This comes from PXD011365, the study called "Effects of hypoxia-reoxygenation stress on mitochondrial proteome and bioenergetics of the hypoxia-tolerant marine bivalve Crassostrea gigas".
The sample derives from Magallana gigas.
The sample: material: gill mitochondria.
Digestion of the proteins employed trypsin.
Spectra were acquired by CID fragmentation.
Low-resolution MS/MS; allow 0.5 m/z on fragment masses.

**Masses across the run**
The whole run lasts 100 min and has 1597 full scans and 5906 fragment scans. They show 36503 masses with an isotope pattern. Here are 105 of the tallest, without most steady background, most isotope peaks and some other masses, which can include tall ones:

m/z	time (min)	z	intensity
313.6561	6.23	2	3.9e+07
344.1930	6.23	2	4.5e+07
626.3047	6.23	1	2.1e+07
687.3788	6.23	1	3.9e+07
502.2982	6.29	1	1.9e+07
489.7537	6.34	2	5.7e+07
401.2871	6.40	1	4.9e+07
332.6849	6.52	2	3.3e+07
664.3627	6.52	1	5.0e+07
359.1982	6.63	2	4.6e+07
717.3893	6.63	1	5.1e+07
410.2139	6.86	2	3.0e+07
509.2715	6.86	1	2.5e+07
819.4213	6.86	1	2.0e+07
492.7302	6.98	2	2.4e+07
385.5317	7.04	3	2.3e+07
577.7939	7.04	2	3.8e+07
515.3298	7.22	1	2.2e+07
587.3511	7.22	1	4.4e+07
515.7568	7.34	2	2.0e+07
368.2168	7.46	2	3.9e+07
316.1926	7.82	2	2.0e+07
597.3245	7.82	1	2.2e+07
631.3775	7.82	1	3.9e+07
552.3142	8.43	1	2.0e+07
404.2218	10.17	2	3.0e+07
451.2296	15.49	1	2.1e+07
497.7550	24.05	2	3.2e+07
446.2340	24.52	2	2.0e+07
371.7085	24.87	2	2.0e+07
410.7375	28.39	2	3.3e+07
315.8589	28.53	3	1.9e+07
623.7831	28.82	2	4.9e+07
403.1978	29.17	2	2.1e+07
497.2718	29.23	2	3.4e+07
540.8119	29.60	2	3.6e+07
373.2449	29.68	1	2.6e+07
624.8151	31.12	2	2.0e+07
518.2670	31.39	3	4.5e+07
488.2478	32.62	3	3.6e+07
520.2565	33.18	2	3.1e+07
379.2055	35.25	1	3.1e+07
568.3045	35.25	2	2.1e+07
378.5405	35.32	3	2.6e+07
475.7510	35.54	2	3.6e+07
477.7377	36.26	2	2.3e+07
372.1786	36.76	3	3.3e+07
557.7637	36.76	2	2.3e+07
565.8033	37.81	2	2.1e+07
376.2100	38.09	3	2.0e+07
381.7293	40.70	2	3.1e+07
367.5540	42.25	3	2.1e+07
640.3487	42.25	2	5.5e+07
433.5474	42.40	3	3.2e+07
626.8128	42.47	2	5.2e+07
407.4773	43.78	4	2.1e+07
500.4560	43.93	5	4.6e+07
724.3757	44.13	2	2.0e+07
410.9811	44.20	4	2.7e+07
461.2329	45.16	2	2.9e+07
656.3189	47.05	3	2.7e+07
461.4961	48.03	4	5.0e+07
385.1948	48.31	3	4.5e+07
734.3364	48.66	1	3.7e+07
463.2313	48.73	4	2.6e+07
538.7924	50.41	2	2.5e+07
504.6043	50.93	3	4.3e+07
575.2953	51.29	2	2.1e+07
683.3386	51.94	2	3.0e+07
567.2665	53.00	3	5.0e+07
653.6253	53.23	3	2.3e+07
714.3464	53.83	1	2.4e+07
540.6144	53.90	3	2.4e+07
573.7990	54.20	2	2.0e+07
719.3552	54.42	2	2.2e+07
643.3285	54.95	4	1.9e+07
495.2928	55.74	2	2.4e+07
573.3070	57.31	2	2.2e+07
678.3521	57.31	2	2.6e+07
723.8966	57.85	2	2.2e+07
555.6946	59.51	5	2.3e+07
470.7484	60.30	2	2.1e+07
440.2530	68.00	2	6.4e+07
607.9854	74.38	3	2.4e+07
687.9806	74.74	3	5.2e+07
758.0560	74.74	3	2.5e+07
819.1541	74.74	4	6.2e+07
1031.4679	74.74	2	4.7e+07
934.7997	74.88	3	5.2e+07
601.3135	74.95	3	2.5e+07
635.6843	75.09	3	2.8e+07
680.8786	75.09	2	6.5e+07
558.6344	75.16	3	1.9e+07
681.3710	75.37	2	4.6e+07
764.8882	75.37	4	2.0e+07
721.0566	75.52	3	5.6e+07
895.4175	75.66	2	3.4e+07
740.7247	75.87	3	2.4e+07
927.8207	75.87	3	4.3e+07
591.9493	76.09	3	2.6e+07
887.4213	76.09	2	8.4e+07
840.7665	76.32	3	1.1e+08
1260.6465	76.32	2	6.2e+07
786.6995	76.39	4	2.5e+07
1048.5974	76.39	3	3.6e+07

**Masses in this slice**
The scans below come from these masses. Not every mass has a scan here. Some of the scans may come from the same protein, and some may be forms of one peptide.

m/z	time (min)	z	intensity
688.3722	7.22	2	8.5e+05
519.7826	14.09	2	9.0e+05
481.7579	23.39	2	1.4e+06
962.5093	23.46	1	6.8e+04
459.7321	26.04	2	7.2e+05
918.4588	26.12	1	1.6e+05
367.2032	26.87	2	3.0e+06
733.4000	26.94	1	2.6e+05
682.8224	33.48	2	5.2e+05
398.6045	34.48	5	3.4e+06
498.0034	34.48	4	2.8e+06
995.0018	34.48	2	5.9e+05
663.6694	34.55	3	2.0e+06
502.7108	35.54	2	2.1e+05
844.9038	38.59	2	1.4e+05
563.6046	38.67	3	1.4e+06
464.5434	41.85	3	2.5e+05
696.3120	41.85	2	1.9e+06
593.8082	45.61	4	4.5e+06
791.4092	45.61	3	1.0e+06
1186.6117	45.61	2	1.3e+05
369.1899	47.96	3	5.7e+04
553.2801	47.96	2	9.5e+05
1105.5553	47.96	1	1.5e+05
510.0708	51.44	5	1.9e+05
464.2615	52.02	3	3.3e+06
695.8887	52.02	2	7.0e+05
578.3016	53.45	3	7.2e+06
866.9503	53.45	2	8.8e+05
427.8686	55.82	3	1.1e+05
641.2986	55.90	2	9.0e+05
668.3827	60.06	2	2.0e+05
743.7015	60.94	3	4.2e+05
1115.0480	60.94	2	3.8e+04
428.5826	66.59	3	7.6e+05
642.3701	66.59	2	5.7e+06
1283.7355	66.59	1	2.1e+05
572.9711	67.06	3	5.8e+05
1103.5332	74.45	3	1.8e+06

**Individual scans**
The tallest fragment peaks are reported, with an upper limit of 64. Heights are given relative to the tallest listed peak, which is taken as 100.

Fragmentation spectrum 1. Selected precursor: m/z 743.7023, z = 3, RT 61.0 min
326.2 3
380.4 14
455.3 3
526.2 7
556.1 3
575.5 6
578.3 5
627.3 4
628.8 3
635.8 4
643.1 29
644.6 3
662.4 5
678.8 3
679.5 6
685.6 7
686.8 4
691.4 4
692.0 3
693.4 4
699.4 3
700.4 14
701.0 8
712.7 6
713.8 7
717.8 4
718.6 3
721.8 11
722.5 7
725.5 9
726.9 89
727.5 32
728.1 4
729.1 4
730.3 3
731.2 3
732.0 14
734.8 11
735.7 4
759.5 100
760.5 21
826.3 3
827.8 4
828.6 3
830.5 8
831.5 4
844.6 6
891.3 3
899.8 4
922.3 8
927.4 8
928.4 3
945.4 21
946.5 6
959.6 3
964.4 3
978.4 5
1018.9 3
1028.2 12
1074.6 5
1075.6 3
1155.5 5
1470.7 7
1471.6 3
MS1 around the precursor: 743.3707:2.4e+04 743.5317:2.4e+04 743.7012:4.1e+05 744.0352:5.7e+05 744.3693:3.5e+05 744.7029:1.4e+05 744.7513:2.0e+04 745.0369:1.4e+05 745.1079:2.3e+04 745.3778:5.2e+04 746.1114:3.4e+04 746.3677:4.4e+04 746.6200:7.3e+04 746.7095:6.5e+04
Hits:
1. ETAHEYLTPIDEAPSGMLVR	99%
Fragment matches:
y5+ 575.5
y6+ 662.4
y7+ 759.5
y7++ 380.4
y8+ 830.5
y9+ 959.6
y10+ 1074.6
y12++ 643.1
y13++ 693.4
b6+ 731.2
b7+ 844.6
b8+ 945.4
b10+ 1155.5
b10++ 578.3
b11++ 635.8
b12++ 700.4
b13+ 1470.7
b17++ 922.3
b19++ 1028.2
b8-H2O+ 927.4
b13-H2O++ 726.9
y7+ 13C 760.5
b8-H2O+ 13C 928.4
b8+ 13C 946.5
y10+ 13C 1075.6
b13+ 13C 1471.6

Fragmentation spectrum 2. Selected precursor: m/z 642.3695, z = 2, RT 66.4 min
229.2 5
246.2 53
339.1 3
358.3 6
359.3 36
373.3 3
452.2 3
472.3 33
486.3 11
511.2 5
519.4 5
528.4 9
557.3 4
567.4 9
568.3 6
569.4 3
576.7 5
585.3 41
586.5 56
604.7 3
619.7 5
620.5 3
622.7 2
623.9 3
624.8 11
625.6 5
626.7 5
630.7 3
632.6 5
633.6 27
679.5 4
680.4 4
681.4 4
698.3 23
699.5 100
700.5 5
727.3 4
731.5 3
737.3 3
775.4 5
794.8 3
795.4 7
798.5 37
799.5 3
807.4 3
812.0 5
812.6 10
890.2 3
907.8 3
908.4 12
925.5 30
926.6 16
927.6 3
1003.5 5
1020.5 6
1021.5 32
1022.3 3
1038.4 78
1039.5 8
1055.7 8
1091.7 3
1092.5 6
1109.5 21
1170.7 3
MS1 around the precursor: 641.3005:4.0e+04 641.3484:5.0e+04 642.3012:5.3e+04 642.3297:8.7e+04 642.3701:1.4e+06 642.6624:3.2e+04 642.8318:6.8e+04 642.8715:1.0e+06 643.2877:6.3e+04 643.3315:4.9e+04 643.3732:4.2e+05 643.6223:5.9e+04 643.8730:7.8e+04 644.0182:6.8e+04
Hits:
1. IDEQVLNILAR	99%
Fragment matches:
y2+ 246.2
y3+ 359.3
y4+ 472.3
y5+ 586.5
y6+ 699.5
y7+ 798.5
y9+ 1055.7
y9++ 528.4
y10+ 1170.7
b3+ 358.3
b4+ 486.3
b5+ 585.3
b6+ 698.3
b7+ 812.6
b8+ 925.5
b9+ 1038.4
b10+ 1109.5
b5-H2O+ 567.4
b7-NH3+ 795.4
b8-NH3+ 908.4
b9-H2O+ 1020.5
b9-NH3+ 1021.5
b10-H2O+ 1091.7
b10-NH3+ 1092.5
a5+ 557.3
prec-H2O++ 633.6
y6+ 13C 700.5
y7+ 13C 799.5
b9-NH3+ 13C 1022.3
b9+ 13C 1039.5

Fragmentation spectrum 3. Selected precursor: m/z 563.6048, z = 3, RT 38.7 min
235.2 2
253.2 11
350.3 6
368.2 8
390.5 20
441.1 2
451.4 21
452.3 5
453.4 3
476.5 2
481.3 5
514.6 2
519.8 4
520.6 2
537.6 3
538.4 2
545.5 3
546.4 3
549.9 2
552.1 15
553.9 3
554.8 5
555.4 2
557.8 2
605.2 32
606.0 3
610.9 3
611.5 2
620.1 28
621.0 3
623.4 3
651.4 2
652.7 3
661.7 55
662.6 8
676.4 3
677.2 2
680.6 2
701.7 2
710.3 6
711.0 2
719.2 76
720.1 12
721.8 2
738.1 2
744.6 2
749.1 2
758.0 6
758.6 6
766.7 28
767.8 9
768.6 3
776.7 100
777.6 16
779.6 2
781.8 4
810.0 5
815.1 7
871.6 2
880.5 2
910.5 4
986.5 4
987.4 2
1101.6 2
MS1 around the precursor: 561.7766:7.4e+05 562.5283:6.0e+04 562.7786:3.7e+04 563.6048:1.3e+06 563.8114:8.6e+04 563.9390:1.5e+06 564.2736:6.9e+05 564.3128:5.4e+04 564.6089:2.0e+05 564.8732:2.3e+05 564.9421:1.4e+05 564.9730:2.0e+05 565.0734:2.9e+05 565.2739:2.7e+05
Hits:
1. HDDIGLSGDRGDLYR	99%
Fragment matches:
y3+ 451.4
y5+ 623.4
y6+ 779.6
y6++ 390.5
y8++ 476.5
y9++ 519.8
y11++ 605.2
y12++ 661.7
y13++ 719.2
y14++ 776.7
b2+ 253.2
b3+ 368.2
b4+ 481.3
b6+ 651.4
b9+ 910.5
b12++ 620.1
b13++ 676.4
b14++ 758.0
b2-H2O+ 235.2
y3+ 13C 452.3

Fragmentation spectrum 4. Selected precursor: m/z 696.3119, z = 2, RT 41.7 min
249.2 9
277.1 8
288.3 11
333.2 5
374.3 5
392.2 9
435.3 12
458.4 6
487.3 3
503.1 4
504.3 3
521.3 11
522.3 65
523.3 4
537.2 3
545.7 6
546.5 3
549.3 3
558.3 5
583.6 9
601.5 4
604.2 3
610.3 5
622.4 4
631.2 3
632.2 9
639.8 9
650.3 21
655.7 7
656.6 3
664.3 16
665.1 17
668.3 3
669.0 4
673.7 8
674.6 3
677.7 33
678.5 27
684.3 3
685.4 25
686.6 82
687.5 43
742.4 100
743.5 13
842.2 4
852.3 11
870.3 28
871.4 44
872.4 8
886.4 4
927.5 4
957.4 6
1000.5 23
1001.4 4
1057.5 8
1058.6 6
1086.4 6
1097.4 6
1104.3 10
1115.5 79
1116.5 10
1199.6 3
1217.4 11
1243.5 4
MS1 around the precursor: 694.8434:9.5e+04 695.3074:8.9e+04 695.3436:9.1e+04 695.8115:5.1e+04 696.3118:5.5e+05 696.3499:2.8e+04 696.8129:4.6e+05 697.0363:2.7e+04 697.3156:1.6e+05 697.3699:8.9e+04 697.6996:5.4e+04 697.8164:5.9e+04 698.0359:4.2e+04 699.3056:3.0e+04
Hits:
1. LYDEEGYSM(ox)LR	99%
Fragment matches:
y2+ 288.3
y3+ 435.3
y4+ 522.3
y5+ 685.4
y6+ 742.4
y7+ 871.4
y8+ 1000.5
y9+ 1115.5
y9++ 558.3
y10++ 639.8
b2+ 277.1
b3+ 392.2
b4+ 521.3
b5+ 650.3
b7+ 870.3
b8+ 957.4
b9+ 1104.3
b10+ 1217.4
y5-NH3+ 668.3
y9-H2O+ 1097.4
b3-H2O+ 374.3
b5-H2O+ 632.2
b7-H2O+ 852.3
b9-H2O+ 1086.4
b10-H2O+ 1199.6
a2+ 249.2
y4+ 13C 523.3
y6+ 13C 743.5
y7+ 13C 872.4
y8+ 13C 1001.4
y9+ 13C 1116.5

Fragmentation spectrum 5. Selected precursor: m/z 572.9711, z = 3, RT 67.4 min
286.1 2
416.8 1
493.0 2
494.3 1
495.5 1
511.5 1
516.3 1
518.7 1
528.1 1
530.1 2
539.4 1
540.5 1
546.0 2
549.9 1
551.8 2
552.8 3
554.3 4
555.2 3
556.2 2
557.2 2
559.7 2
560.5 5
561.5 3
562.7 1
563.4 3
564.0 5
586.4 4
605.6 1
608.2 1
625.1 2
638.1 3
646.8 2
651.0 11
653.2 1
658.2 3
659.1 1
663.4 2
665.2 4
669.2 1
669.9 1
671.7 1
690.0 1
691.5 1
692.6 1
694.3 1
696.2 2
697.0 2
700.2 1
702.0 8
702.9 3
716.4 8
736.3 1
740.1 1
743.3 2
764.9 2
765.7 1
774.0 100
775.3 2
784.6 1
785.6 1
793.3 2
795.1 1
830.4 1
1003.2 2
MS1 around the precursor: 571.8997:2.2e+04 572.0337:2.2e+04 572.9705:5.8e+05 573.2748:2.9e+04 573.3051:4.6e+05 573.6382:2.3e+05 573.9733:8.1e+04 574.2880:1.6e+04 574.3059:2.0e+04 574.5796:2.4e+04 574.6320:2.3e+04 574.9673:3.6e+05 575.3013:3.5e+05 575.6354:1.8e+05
Hits:
1. AVDMELDATAILGNKR	90%
Fragment matches:
y11++ 586.4
y13++ 716.4
y14++ 774.0
y14-H2O++ 764.9
y12++ or b13++ 651.0

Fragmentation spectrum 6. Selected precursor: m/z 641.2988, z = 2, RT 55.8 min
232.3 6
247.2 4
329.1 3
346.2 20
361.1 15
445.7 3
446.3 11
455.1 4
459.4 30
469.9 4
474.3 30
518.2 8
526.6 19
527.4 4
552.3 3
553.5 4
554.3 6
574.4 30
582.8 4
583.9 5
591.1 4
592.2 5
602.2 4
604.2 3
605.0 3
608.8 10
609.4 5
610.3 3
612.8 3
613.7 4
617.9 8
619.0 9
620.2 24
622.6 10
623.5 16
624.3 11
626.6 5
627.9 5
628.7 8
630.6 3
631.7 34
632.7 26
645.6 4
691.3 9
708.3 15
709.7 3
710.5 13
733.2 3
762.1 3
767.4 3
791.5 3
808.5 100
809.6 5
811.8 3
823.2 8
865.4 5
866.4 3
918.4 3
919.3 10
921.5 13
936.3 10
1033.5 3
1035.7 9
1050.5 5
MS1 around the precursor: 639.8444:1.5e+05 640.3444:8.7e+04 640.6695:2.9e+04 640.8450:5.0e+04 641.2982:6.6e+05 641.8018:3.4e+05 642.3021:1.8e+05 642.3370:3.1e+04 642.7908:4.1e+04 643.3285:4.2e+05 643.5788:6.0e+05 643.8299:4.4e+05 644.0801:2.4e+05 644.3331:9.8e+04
Hits:
1. DMNLYADINGR	99%
Fragment matches:
y2+ 232.3
y3+ 346.2
y4+ 459.4
y5+ 574.4
y7+ 808.5
y8+ 921.5
y9+ 1035.7
y10++ 583.9
b2+ 247.2
b3+ 361.1
b4+ 474.3
b6+ 708.3
b7+ 823.2
b8+ 936.3
b9+ 1050.5
y3-NH3+ 329.1
y7-NH3+ 791.5
b5-NH3+ 620.2
b6-NH3+ 691.3
b8-H2O+ 918.4
b8-NH3+ 919.3
b9-NH3+ 1033.5
a4+ 446.3
y7+ 13C 809.6

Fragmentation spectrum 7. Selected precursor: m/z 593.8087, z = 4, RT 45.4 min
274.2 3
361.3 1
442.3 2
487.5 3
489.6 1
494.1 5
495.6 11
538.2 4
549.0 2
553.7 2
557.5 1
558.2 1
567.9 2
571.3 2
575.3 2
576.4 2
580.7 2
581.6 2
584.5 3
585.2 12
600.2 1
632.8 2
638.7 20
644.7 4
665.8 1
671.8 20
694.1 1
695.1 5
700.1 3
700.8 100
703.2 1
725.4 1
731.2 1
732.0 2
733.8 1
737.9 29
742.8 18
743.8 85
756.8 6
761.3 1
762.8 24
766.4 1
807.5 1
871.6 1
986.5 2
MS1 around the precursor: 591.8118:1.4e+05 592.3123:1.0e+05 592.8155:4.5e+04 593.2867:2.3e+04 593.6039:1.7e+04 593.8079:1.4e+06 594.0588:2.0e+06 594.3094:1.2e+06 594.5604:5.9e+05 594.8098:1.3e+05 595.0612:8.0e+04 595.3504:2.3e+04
Hits:
1. SGESVDSVKPVTSITFNHPGVSK	99%
Fragment matches:
y5+ 487.5
y12++ 644.7
y14+++ 495.6
y15+++ 538.2
y16+++ 571.3
y18+++ 638.7
y19+++ 671.8
y20+++ 700.8
y21+++ 743.8
y22+++ 762.8
b3+ 274.2
b6+ 575.3
y21-H2O+++ or y21-NH3+++ 737.9
y14++ or b22+++ 742.8

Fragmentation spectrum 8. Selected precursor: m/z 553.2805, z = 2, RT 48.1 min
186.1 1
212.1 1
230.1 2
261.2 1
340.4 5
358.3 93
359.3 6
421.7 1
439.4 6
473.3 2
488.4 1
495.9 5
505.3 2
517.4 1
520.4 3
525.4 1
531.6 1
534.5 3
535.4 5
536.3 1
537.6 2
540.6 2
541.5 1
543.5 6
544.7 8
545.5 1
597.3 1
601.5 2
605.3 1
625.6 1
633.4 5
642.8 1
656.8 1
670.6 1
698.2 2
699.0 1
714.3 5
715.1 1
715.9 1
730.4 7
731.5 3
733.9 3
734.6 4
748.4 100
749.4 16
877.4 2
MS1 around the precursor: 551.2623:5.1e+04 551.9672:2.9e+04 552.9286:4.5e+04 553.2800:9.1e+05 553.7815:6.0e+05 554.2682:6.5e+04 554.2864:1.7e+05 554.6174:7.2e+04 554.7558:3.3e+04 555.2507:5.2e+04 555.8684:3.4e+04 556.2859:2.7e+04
Hits:
1. DLFEKDPGGK	99%
Fragment matches:
y4+ 358.3
y8+ 877.4
y8++ 439.4
y9++ 495.9
b4+ 505.3
b5+ 633.4
b6+ 748.4
y4-H2O+ 340.4
y4+ 13C 359.3
b6+ 13C 749.4

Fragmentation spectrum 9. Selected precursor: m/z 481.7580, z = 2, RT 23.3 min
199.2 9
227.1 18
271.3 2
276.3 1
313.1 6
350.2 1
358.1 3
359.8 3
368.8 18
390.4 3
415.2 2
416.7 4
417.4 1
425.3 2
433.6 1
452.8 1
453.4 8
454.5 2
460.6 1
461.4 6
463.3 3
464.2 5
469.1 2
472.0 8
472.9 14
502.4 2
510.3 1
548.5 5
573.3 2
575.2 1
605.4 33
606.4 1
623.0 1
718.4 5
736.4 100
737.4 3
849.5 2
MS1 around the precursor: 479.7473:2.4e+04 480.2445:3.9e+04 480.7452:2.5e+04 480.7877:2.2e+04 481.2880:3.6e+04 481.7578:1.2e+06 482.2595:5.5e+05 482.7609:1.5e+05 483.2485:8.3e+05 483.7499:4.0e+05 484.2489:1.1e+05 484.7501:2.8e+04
Hits:
1. ILMGSANTR	99%
Fragment matches:
y3+ 390.4
y4+ 461.4
y5+ 548.5
y6+ 605.4
y7+ 736.4
y7++ 368.8
y8+ 849.5
y8++ 425.3
b2+ 227.1
b3+ 358.1
y7-H2O+ 718.4
y7-H2O++ 359.8
a2+ 199.2
prec-H2O++ 472.9
y6+ 13C 606.4
y7+ 13C 737.4

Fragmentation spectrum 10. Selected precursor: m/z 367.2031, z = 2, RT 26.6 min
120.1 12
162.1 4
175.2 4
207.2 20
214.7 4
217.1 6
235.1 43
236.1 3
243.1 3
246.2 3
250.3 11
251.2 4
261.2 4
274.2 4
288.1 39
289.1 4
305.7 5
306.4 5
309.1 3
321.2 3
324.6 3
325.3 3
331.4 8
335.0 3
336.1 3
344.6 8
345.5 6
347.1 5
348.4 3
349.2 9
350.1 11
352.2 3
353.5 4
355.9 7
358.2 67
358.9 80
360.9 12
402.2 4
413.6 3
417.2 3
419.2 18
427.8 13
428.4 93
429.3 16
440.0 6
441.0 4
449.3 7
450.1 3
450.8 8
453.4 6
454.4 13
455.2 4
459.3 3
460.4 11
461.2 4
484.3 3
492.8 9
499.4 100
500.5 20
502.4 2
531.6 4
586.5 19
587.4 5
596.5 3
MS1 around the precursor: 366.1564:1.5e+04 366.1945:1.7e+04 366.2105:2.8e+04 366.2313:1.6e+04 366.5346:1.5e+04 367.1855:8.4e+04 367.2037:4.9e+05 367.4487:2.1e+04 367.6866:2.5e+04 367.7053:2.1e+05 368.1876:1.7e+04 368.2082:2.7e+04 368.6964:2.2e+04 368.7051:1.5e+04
Hits:
1. FSAPGVR	98%
Fragment matches:
y1+ 175.2
y3+ 331.4
y4+ 428.4
y5+ 499.4
y5++ 250.3
y6+ 586.5
b2+ 235.1
b5+ 460.4
b2-H2O+ 217.1
a2+ 207.2
prec-H2O++ 358.2
y4+ 13C 429.3
b5+ 13C 461.2
y5+ 13C 500.5
y6+ 13C 587.4

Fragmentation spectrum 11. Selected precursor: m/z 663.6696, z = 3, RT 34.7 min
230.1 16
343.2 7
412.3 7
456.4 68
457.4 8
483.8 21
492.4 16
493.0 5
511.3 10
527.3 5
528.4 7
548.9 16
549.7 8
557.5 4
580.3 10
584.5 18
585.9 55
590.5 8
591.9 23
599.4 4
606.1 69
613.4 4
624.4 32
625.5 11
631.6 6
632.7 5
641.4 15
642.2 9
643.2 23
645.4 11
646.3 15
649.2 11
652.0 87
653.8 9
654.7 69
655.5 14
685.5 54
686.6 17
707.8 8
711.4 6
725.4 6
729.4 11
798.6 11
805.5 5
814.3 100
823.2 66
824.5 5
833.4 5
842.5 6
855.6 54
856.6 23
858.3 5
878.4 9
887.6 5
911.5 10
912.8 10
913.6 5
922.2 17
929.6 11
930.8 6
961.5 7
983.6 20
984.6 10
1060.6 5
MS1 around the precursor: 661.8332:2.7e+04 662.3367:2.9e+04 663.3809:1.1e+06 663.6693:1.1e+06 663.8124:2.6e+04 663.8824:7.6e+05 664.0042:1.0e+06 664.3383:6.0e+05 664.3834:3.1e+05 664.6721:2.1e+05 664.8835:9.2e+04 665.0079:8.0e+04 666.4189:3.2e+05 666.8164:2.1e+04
Hits:
1. TDKPDLYQVSISDDHKK	99%
Fragment matches:
y3+ 412.3
y4+ 527.3
y6+ 729.4
y7+ 842.5
y8+ 929.6
y14++ 823.2
y15+++ 591.9
b7+ 833.4
b8+ 961.5
b9+ 1060.6
b16++ 922.2
y6-H2O+ 711.4
y7-H2O+ 824.5
y8-H2O++ 456.4

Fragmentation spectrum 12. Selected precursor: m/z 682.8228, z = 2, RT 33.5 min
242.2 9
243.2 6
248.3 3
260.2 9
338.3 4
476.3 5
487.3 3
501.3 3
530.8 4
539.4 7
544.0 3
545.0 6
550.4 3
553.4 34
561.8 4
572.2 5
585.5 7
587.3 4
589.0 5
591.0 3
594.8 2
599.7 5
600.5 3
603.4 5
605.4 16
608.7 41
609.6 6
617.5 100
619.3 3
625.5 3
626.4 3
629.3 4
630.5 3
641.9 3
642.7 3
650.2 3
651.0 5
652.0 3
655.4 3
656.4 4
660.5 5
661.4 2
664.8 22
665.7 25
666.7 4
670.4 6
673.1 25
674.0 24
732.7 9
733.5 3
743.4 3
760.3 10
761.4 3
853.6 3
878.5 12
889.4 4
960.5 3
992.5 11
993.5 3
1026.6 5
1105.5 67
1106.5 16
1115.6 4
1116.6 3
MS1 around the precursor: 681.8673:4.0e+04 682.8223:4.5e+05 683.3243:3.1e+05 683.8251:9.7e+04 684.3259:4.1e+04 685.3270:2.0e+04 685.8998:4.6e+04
Hits:
1. KM(ox)EAESGENIQI	99%
Fragment matches:
y2+ 260.2
y4+ 487.3
y6+ 673.1
y7+ 760.3
y8+ 889.4
y9+ 960.5
b4+ 476.3
b5+ 605.4
b8+ 878.5
b9+ 992.5
b10+ 1105.5
b10++ 553.4
b11++ 617.5
y2-H2O+ 242.2
y6-H2O+ 655.4
y7-NH3+ 743.4
b5-H2O+ 587.3
y7+ 13C 761.4
b9+ 13C 993.5
b10+ 13C 1106.5

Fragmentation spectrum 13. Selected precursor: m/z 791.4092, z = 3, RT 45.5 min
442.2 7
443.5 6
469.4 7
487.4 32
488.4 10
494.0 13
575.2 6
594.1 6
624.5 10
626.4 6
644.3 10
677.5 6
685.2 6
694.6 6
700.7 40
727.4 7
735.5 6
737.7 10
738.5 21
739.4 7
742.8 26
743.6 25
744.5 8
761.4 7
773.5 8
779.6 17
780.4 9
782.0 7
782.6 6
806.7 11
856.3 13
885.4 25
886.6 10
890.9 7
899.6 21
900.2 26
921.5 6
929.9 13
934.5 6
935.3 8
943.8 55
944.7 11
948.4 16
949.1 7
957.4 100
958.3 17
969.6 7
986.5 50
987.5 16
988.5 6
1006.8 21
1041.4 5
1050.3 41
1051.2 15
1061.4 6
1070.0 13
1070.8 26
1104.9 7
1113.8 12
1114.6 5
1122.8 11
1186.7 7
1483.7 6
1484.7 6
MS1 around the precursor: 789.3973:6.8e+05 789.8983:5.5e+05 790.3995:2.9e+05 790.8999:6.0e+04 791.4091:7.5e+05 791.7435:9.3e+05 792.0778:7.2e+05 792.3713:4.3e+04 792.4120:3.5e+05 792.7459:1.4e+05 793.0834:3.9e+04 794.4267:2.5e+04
Same neutral mass as scan 7, in a different charge state and at about the same time. Shared peaks include scan 7's b6+, y5+ and y20+++.
Hits:
1. SGESVDSVKPVTSITFNHPGVSK	99%
Fragment matches:
y5+ 487.4
y6+ 624.5
y7+ 738.5
y8+ 885.4
y14+ 1483.7
y15++ 806.7
y16++ 856.3
y17++ 899.6
y18++ 957.4
y19++ 1006.8
y20++ 1050.3
y20+++ 700.7
b6+ 575.2
b8+ 761.4
b18++ 943.8
b21++ 1070.0
b22++ 1113.8
y5-H2O+ 469.4
b5-H2O+ 442.2
b15-H2O++ 735.5
b18-H2O++ 934.5
b10++ or y9++ 494.0
y12++ or b7-H2O+ 644.3
y14++ or b22+++ 742.8
y9+ or b10+ 986.5
y5+ 13C 488.4
y7+ 13C 739.4
y8+ 13C 886.6
y14+ 13C 1484.7

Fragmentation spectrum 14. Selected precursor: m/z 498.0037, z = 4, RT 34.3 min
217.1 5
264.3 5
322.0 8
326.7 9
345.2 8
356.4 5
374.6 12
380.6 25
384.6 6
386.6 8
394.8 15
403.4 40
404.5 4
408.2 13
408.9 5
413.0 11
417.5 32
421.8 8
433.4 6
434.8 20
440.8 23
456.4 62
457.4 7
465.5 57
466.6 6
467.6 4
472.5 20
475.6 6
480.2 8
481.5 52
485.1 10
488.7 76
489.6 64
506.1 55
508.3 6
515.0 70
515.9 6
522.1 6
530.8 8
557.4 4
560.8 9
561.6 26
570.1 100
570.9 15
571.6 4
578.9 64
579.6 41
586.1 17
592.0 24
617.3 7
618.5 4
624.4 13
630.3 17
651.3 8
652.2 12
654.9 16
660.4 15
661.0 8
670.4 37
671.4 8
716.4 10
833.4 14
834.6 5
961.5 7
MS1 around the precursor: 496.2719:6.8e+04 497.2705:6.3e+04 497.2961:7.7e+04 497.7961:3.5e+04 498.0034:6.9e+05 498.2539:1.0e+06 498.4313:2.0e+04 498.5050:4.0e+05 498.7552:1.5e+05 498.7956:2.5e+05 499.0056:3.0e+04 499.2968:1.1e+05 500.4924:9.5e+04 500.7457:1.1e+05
Same neutral mass as scan 11, at another charge and at about the same time. Recurring here: scan 11's b7+, b8+ and y15+++.
Hits:
1. TDKPDLYQVSISDDHKK	99%
Fragment matches:
y4++ 264.3
y7++ 421.8
y8++ 465.5
y9++ 515.0
y10++ 578.9
y11++ 660.4
y11+++ 440.8
y15+++ 592.0
y16+++ 630.3
b2+ 217.1
b3+ 345.2
b5+ 557.4
b6+ 670.4
b7+ 833.4
b7++ 417.5
b8+ 961.5
b8++ 481.5
b9++ 530.8
b6+ 13C 671.4
b7+ 13C 834.6

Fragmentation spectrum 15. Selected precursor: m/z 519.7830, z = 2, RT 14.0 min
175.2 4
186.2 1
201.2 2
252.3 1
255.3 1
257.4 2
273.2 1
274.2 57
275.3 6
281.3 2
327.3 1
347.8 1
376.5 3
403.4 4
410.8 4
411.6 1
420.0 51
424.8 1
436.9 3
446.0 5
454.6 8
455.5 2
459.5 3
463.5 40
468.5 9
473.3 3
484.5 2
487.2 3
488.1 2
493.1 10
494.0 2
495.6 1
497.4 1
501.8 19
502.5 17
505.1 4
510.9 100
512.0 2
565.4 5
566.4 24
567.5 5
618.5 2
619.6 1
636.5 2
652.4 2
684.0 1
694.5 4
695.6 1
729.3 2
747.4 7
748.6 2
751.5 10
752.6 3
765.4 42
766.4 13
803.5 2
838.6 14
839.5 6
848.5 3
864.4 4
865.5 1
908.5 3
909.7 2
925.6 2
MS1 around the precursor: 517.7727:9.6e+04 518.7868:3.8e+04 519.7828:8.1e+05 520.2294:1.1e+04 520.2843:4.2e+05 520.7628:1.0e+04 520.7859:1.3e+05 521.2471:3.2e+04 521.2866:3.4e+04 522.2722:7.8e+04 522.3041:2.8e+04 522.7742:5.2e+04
Hits:
1. LSSGKYEVR	99%
Fragment matches:
y1+ 175.2
y2+ 274.2
y3+ 403.4
y4+ 566.4
y5+ 694.5
y6+ 751.5
y6++ 376.5
y7+ 838.6
y7++ 420.0
y8+ 925.6
y8++ 463.5
b5+ 473.3
b6+ 636.5
b7+ 765.4
y8-NH3+ 908.5
y8-H2O++ 454.6
b7-H2O+ 747.4
prec-H2O++ 510.9
y4+ 13C 567.5
y5+ 13C 695.6
b7-H2O+ 13C 748.6
y6+ 13C 752.6
b7+ 13C 766.4
y7+ 13C 839.5
y8-NH3+ 13C 909.7

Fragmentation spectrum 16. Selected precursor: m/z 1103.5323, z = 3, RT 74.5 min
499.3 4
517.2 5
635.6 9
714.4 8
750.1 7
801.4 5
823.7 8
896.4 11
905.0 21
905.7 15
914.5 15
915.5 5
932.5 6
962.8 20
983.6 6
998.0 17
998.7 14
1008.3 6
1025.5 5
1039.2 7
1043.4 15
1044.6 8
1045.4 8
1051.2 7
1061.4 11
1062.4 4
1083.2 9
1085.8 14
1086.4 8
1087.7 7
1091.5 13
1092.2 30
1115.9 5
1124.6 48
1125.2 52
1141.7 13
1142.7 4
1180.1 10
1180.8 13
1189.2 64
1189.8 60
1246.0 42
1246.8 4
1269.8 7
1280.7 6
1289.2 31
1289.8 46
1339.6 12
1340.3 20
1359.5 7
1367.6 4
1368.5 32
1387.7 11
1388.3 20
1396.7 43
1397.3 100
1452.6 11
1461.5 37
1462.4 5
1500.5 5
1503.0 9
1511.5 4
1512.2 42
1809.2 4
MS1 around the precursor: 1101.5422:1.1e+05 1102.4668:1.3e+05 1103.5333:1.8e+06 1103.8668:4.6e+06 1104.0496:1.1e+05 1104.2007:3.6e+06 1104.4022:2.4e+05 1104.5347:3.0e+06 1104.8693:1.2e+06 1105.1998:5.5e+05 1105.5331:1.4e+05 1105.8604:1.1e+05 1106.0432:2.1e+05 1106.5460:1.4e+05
Hits:
1. TGQTEGGTSIEGPVADYFNDKGTGFQYLSLR	99%
Fragment matches:
y8+ 983.6
y10+ 1141.7
y11+ 1269.8
y11++ 635.6
y15++ 905.0
y17++ 998.0
y20++ 1124.6
y21++ 1189.2
y22++ 1246.0
y23++ 1289.2
y24++ 1339.6
y25++ 1368.5
y26++ 1396.7
y27++ 1461.5
y28+++ 1008.3
b5+ 517.2
b10+ 932.5
b11+ 1061.4
b16+ 1500.5
b29++ 1511.5
y21-H2O++ 1180.1
y26-H2O++ 1387.7
b5-H2O+ 499.3
b8-H2O+ 714.4
b9-H2O+ 801.4
b10-H2O+ 914.5
b11-H2O+ 1043.4
y14++ or b17-H2O++ 823.7
y16++ or b19++ 962.8
y28-H2O++ or b29-NH3++ 1503.0
b11-H2O+ 13C 1044.6
b11+ 13C 1062.4
y10+ 13C 1142.7

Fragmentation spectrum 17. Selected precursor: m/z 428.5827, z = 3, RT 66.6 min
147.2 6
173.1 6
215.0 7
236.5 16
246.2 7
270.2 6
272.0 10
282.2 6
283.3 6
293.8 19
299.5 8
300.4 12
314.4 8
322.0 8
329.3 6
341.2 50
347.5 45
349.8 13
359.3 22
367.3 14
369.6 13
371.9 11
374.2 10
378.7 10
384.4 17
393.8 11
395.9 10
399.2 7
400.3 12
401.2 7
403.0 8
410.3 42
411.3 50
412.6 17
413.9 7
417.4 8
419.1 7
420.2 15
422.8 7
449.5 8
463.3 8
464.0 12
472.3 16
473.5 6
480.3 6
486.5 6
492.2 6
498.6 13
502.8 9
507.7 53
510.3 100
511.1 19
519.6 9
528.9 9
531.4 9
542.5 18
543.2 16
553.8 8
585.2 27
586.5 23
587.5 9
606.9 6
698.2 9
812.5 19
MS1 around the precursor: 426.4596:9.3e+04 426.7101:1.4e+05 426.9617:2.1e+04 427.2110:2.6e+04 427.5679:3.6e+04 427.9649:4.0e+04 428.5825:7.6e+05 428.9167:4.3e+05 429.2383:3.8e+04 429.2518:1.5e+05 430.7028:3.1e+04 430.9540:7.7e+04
Same neutral mass as scan 2, at another charge and at about the same time. Recurring here: scan 2's b5+, b6+, b7+, y2+, y3+ and y4+.
Hits:
1. IDEQVLNILAR	99%
Fragment matches:
y2+ 246.2
y3+ 359.3
y4+ 472.3
y8++ 464.0
b5+ 585.2
b6+ 698.2
b6++ 349.8
b7+ 812.5
b8++ 463.3
prec-H2O+++ 422.8

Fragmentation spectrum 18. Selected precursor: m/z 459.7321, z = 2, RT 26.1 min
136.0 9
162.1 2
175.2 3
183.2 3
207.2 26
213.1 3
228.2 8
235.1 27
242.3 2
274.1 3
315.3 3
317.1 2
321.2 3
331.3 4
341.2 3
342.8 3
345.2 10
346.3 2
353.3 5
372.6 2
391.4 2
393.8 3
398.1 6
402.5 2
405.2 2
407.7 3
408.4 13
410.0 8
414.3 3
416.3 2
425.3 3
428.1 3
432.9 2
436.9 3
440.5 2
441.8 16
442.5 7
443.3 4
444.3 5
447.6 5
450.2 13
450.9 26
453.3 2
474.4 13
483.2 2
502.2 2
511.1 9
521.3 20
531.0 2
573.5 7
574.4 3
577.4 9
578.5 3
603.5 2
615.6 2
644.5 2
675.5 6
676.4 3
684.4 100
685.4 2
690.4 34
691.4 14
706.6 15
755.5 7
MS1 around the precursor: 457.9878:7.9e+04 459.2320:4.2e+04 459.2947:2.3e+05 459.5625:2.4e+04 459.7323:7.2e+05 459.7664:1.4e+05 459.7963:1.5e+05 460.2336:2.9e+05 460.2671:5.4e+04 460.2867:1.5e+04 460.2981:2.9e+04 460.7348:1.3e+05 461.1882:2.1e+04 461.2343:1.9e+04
Hits:
1. YAYLSSSK	99%
Fragment matches:
y3+ 321.2
y4+ 408.4
y5+ 521.3
y6+ 684.4
y7+ 755.5
b2+ 235.1
b3+ 398.1
b6+ 685.4
a2+ 207.2
prec-H2O++ 450.9

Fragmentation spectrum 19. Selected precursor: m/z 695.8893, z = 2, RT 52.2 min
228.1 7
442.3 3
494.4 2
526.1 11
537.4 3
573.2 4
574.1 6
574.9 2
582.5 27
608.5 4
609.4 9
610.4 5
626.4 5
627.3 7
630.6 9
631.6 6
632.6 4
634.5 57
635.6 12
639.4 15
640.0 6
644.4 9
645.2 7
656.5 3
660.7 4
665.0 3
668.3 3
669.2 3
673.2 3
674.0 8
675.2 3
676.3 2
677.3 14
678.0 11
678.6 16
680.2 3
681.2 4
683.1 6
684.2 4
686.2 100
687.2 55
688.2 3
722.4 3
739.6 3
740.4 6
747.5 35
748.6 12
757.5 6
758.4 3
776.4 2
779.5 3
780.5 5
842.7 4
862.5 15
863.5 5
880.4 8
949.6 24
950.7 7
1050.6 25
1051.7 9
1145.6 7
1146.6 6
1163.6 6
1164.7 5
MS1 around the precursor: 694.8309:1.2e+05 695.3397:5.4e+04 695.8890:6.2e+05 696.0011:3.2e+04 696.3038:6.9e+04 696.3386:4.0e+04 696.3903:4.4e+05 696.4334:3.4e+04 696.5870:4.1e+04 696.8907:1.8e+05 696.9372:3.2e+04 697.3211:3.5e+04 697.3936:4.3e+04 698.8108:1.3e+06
Hits:
1. INLTSDIPFSKR	99%
Fragment matches:
y4+ 537.4
y5+ 634.5
y6+ 747.5
y7+ 862.5
y8+ 949.6
y9+ 1050.6
y9++ 526.1
y10+ 1163.6
y10++ 582.5
y11++ 639.4
b2+ 228.1
b4+ 442.3
b6+ 644.4
b7+ 757.5
y10-H2O+ 1145.6
y11-H2O++ 630.6
b6-H2O+ 626.4
b6-NH3+ 627.3
b7-NH3+ 740.4
y5+ 13C 635.6
y6+ 13C 748.6
b7+ 13C 758.4
y7+ 13C 863.5
y8+ 13C 950.7
y9+ 13C 1051.7
y10+ 13C 1164.7

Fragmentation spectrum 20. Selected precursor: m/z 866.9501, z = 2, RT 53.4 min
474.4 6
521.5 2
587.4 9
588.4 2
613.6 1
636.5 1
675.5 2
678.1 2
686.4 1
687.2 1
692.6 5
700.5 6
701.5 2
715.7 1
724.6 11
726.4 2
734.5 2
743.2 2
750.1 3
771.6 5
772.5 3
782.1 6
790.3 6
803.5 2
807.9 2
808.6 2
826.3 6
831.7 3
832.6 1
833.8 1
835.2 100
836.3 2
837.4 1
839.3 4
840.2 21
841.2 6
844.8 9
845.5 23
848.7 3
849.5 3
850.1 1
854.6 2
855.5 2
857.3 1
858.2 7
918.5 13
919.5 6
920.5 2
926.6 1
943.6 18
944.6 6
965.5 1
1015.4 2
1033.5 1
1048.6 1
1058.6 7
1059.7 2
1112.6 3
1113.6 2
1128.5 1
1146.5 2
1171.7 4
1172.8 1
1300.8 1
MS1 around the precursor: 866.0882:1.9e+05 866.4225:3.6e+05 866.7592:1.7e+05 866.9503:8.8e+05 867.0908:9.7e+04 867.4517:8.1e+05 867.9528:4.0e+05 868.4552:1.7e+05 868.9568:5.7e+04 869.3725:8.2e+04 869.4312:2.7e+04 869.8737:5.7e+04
Hits:
1. AVDM(ox)ELDATAILGNKR	99%
Fragment matches:
y4+ 474.4
y5+ 587.4
y6+ 700.5
y7+ 771.6
y9+ 943.6
y10+ 1058.6
y11+ 1171.7
y13++ 724.6
y14++ 782.1
b7+ 790.3
prec-H2O++ 858.2
y5+ 13C 588.4
y6+ 13C 701.5
y7+ 13C 772.5
y9+ 13C 944.6
y10+ 13C 1059.7
y11+ 13C 1172.8

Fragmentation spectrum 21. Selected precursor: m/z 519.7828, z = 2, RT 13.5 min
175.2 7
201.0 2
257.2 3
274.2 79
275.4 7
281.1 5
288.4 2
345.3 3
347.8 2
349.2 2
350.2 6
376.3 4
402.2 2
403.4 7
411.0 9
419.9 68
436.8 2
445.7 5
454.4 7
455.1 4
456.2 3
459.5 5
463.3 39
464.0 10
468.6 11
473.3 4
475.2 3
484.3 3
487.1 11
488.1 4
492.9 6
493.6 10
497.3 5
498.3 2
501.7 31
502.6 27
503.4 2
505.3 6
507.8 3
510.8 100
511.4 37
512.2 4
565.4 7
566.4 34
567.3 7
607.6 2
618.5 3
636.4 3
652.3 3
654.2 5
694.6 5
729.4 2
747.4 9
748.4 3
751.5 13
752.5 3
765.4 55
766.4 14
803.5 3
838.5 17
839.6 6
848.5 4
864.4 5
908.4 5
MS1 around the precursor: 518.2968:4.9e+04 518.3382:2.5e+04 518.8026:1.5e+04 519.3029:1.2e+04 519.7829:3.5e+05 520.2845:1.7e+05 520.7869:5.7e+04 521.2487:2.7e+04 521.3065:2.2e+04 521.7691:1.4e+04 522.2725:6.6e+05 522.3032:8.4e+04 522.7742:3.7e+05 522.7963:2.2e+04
Same precursor as scan 15. Shared peaks include scan 15's y3+, y4+, y5+, y6+, y6++, y7+, y7++ and y8++.
Hits:
1. LSSGKYEVR	99%
Fragment matches:
y1+ 175.2
y2+ 274.2
y3+ 403.4
y4+ 566.4
y5+ 694.6
y5++ 347.8
y6+ 751.5
y6++ 376.3
y7+ 838.5
y7++ 419.9
y8++ 463.3
b3+ 288.4
b4+ 345.3
b5+ 473.3
b6+ 636.4
b7+ 765.4
y2-NH3+ 257.2
y7-H2O++ 411.0
b6-H2O+ 618.5
b7-H2O+ 747.4
prec-H2O++ 510.8
y4+ 13C 567.3
y6+ 13C 752.5
b7+ 13C 766.4
y7+ 13C 839.6

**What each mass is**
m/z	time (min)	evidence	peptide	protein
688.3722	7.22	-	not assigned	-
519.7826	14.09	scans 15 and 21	LSSGKYEVR	Translocon-associated protein subunit delta (A0A8W8M0D0)
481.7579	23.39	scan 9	ILMGSANTR	Uncharacterized protein (K1QDU1)
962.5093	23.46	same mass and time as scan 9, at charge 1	ILMGSANTR	Uncharacterized protein (K1QDU1)
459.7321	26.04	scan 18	YAYLSSSK	HIG1 domain-containing protein (A0A8W8IP31)
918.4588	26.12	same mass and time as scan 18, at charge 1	YAYLSSSK	HIG1 domain-containing protein (A0A8W8IP31)
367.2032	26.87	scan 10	FSAPGVR	Uncharacterized protein (K1QDU1)
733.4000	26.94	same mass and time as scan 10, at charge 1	FSAPGVR	Uncharacterized protein (K1QDU1)
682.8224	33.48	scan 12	KM(ox)EAESGENIQI	HIG1 domain-containing protein (A0A8W8IP31)
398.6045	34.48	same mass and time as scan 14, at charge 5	TDKPDLYQVSISDDHKK	Translocon-associated protein subunit delta (A0A8W8M0D0)
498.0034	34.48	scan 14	TDKPDLYQVSISDDHKK	Translocon-associated protein subunit delta (A0A8W8M0D0)
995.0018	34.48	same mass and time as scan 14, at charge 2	TDKPDLYQVSISDDHKK	Translocon-associated protein subunit delta (A0A8W8M0D0)
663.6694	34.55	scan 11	TDKPDLYQVSISDDHKK	Translocon-associated protein subunit delta (A0A8W8M0D0)
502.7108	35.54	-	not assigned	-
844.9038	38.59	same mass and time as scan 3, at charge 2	HDDIGLSGDRGDLYR	Uncharacterized protein (K1QDU1)
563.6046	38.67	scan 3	HDDIGLSGDRGDLYR	Uncharacterized protein (K1QDU1)
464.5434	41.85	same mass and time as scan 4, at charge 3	LYDEEGYSM(ox)LR	Translocon-associated protein subunit delta (A0A8W8M0D0)
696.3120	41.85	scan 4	LYDEEGYSM(ox)LR	Translocon-associated protein subunit delta (A0A8W8M0D0)
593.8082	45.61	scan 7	SGESVDSVKPVTSITFNHPGVSK	Translocon-associated protein subunit delta (A0A8W8M0D0)
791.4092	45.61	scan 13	SGESVDSVKPVTSITFNHPGVSK	Translocon-associated protein subunit delta (A0A8W8M0D0)
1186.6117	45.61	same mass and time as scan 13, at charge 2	SGESVDSVKPVTSITFNHPGVSK	Translocon-associated protein subunit delta (A0A8W8M0D0)
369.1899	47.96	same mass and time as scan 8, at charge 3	DLFEKDPGGK	Peroxiredoxin-5 (K1R7F8)
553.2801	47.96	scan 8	DLFEKDPGGK	Peroxiredoxin-5 (K1R7F8)
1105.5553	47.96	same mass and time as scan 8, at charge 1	DLFEKDPGGK	Peroxiredoxin-5 (K1R7F8)
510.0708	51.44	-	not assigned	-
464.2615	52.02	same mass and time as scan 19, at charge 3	INLTSDIPFSKR	Large ribosomal subunit protein eL22 (A0A8W8JVI9)
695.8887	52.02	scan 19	INLTSDIPFSKR	Large ribosomal subunit protein eL22 (A0A8W8JVI9)
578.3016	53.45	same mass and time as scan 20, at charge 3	AVDM(ox)ELDATAILGNKR	Peroxiredoxin-5 (K1R7F8)
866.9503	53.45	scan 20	AVDM(ox)ELDATAILGNKR	Peroxiredoxin-5 (K1R7F8)
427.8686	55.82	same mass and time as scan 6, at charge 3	DMNLYADINGR	Translocon-associated protein subunit delta (A0A8W8M0D0)
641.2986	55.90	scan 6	DMNLYADINGR	Translocon-associated protein subunit delta (A0A8W8M0D0)
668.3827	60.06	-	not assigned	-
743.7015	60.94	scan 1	ETAHEYLTPIDEAPSGMLVR	Rho GDP-dissociation inhibitor 3 (A0A8W8LTW2)
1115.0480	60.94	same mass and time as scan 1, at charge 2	ETAHEYLTPIDEAPSGMLVR	Rho GDP-dissociation inhibitor 3 (A0A8W8LTW2)
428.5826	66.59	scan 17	IDEQVLNILAR	Uncharacterized protein (K1QDU1)
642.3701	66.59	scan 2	IDEQVLNILAR	Uncharacterized protein (K1QDU1)
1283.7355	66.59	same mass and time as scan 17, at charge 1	IDEQVLNILAR	Uncharacterized protein (K1QDU1)
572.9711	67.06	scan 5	AVDMELDATAILGNKR	Peroxiredoxin-5 (K1R7F8)
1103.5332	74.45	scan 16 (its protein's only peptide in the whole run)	TGQTEGGTSIEGPVADYFNDKGTGFQYLSLR	Uncharacterized protein (A0A8W8NG69) (rests on one peptide)

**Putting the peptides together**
- Scans 2, 3, 9, 10 and 17: 4 peptides of Uncharacterized protein (CGI_10025210, K1QDU1, Magallana gigas). These scans cover residues 123-137 and 175-201 of its 206 residues.
- Scans 4, 6, 7, 11, 13, 14, 15 and 21: 5 peptides of Translocon-associated protein subunit delta (A0A8W8M0D0, Magallana gigas). These scans cover residues 62-72, 79-115 and 120-142 of its 174 residues.
- Scans 5, 8 and 20: 2 peptides of Peroxiredoxin-5 (CGI_10027917, K1R7F8, Magallana gigas). These scans cover residues 13-22 and 107-122 of its 157 residues.
- Scans 12 and 18: 2 peptides of HIG1 domain-containing protein (A0A8W8IP31, Magallana gigas). These scans cover residues 11-18 and 143-154 of its 154 residues.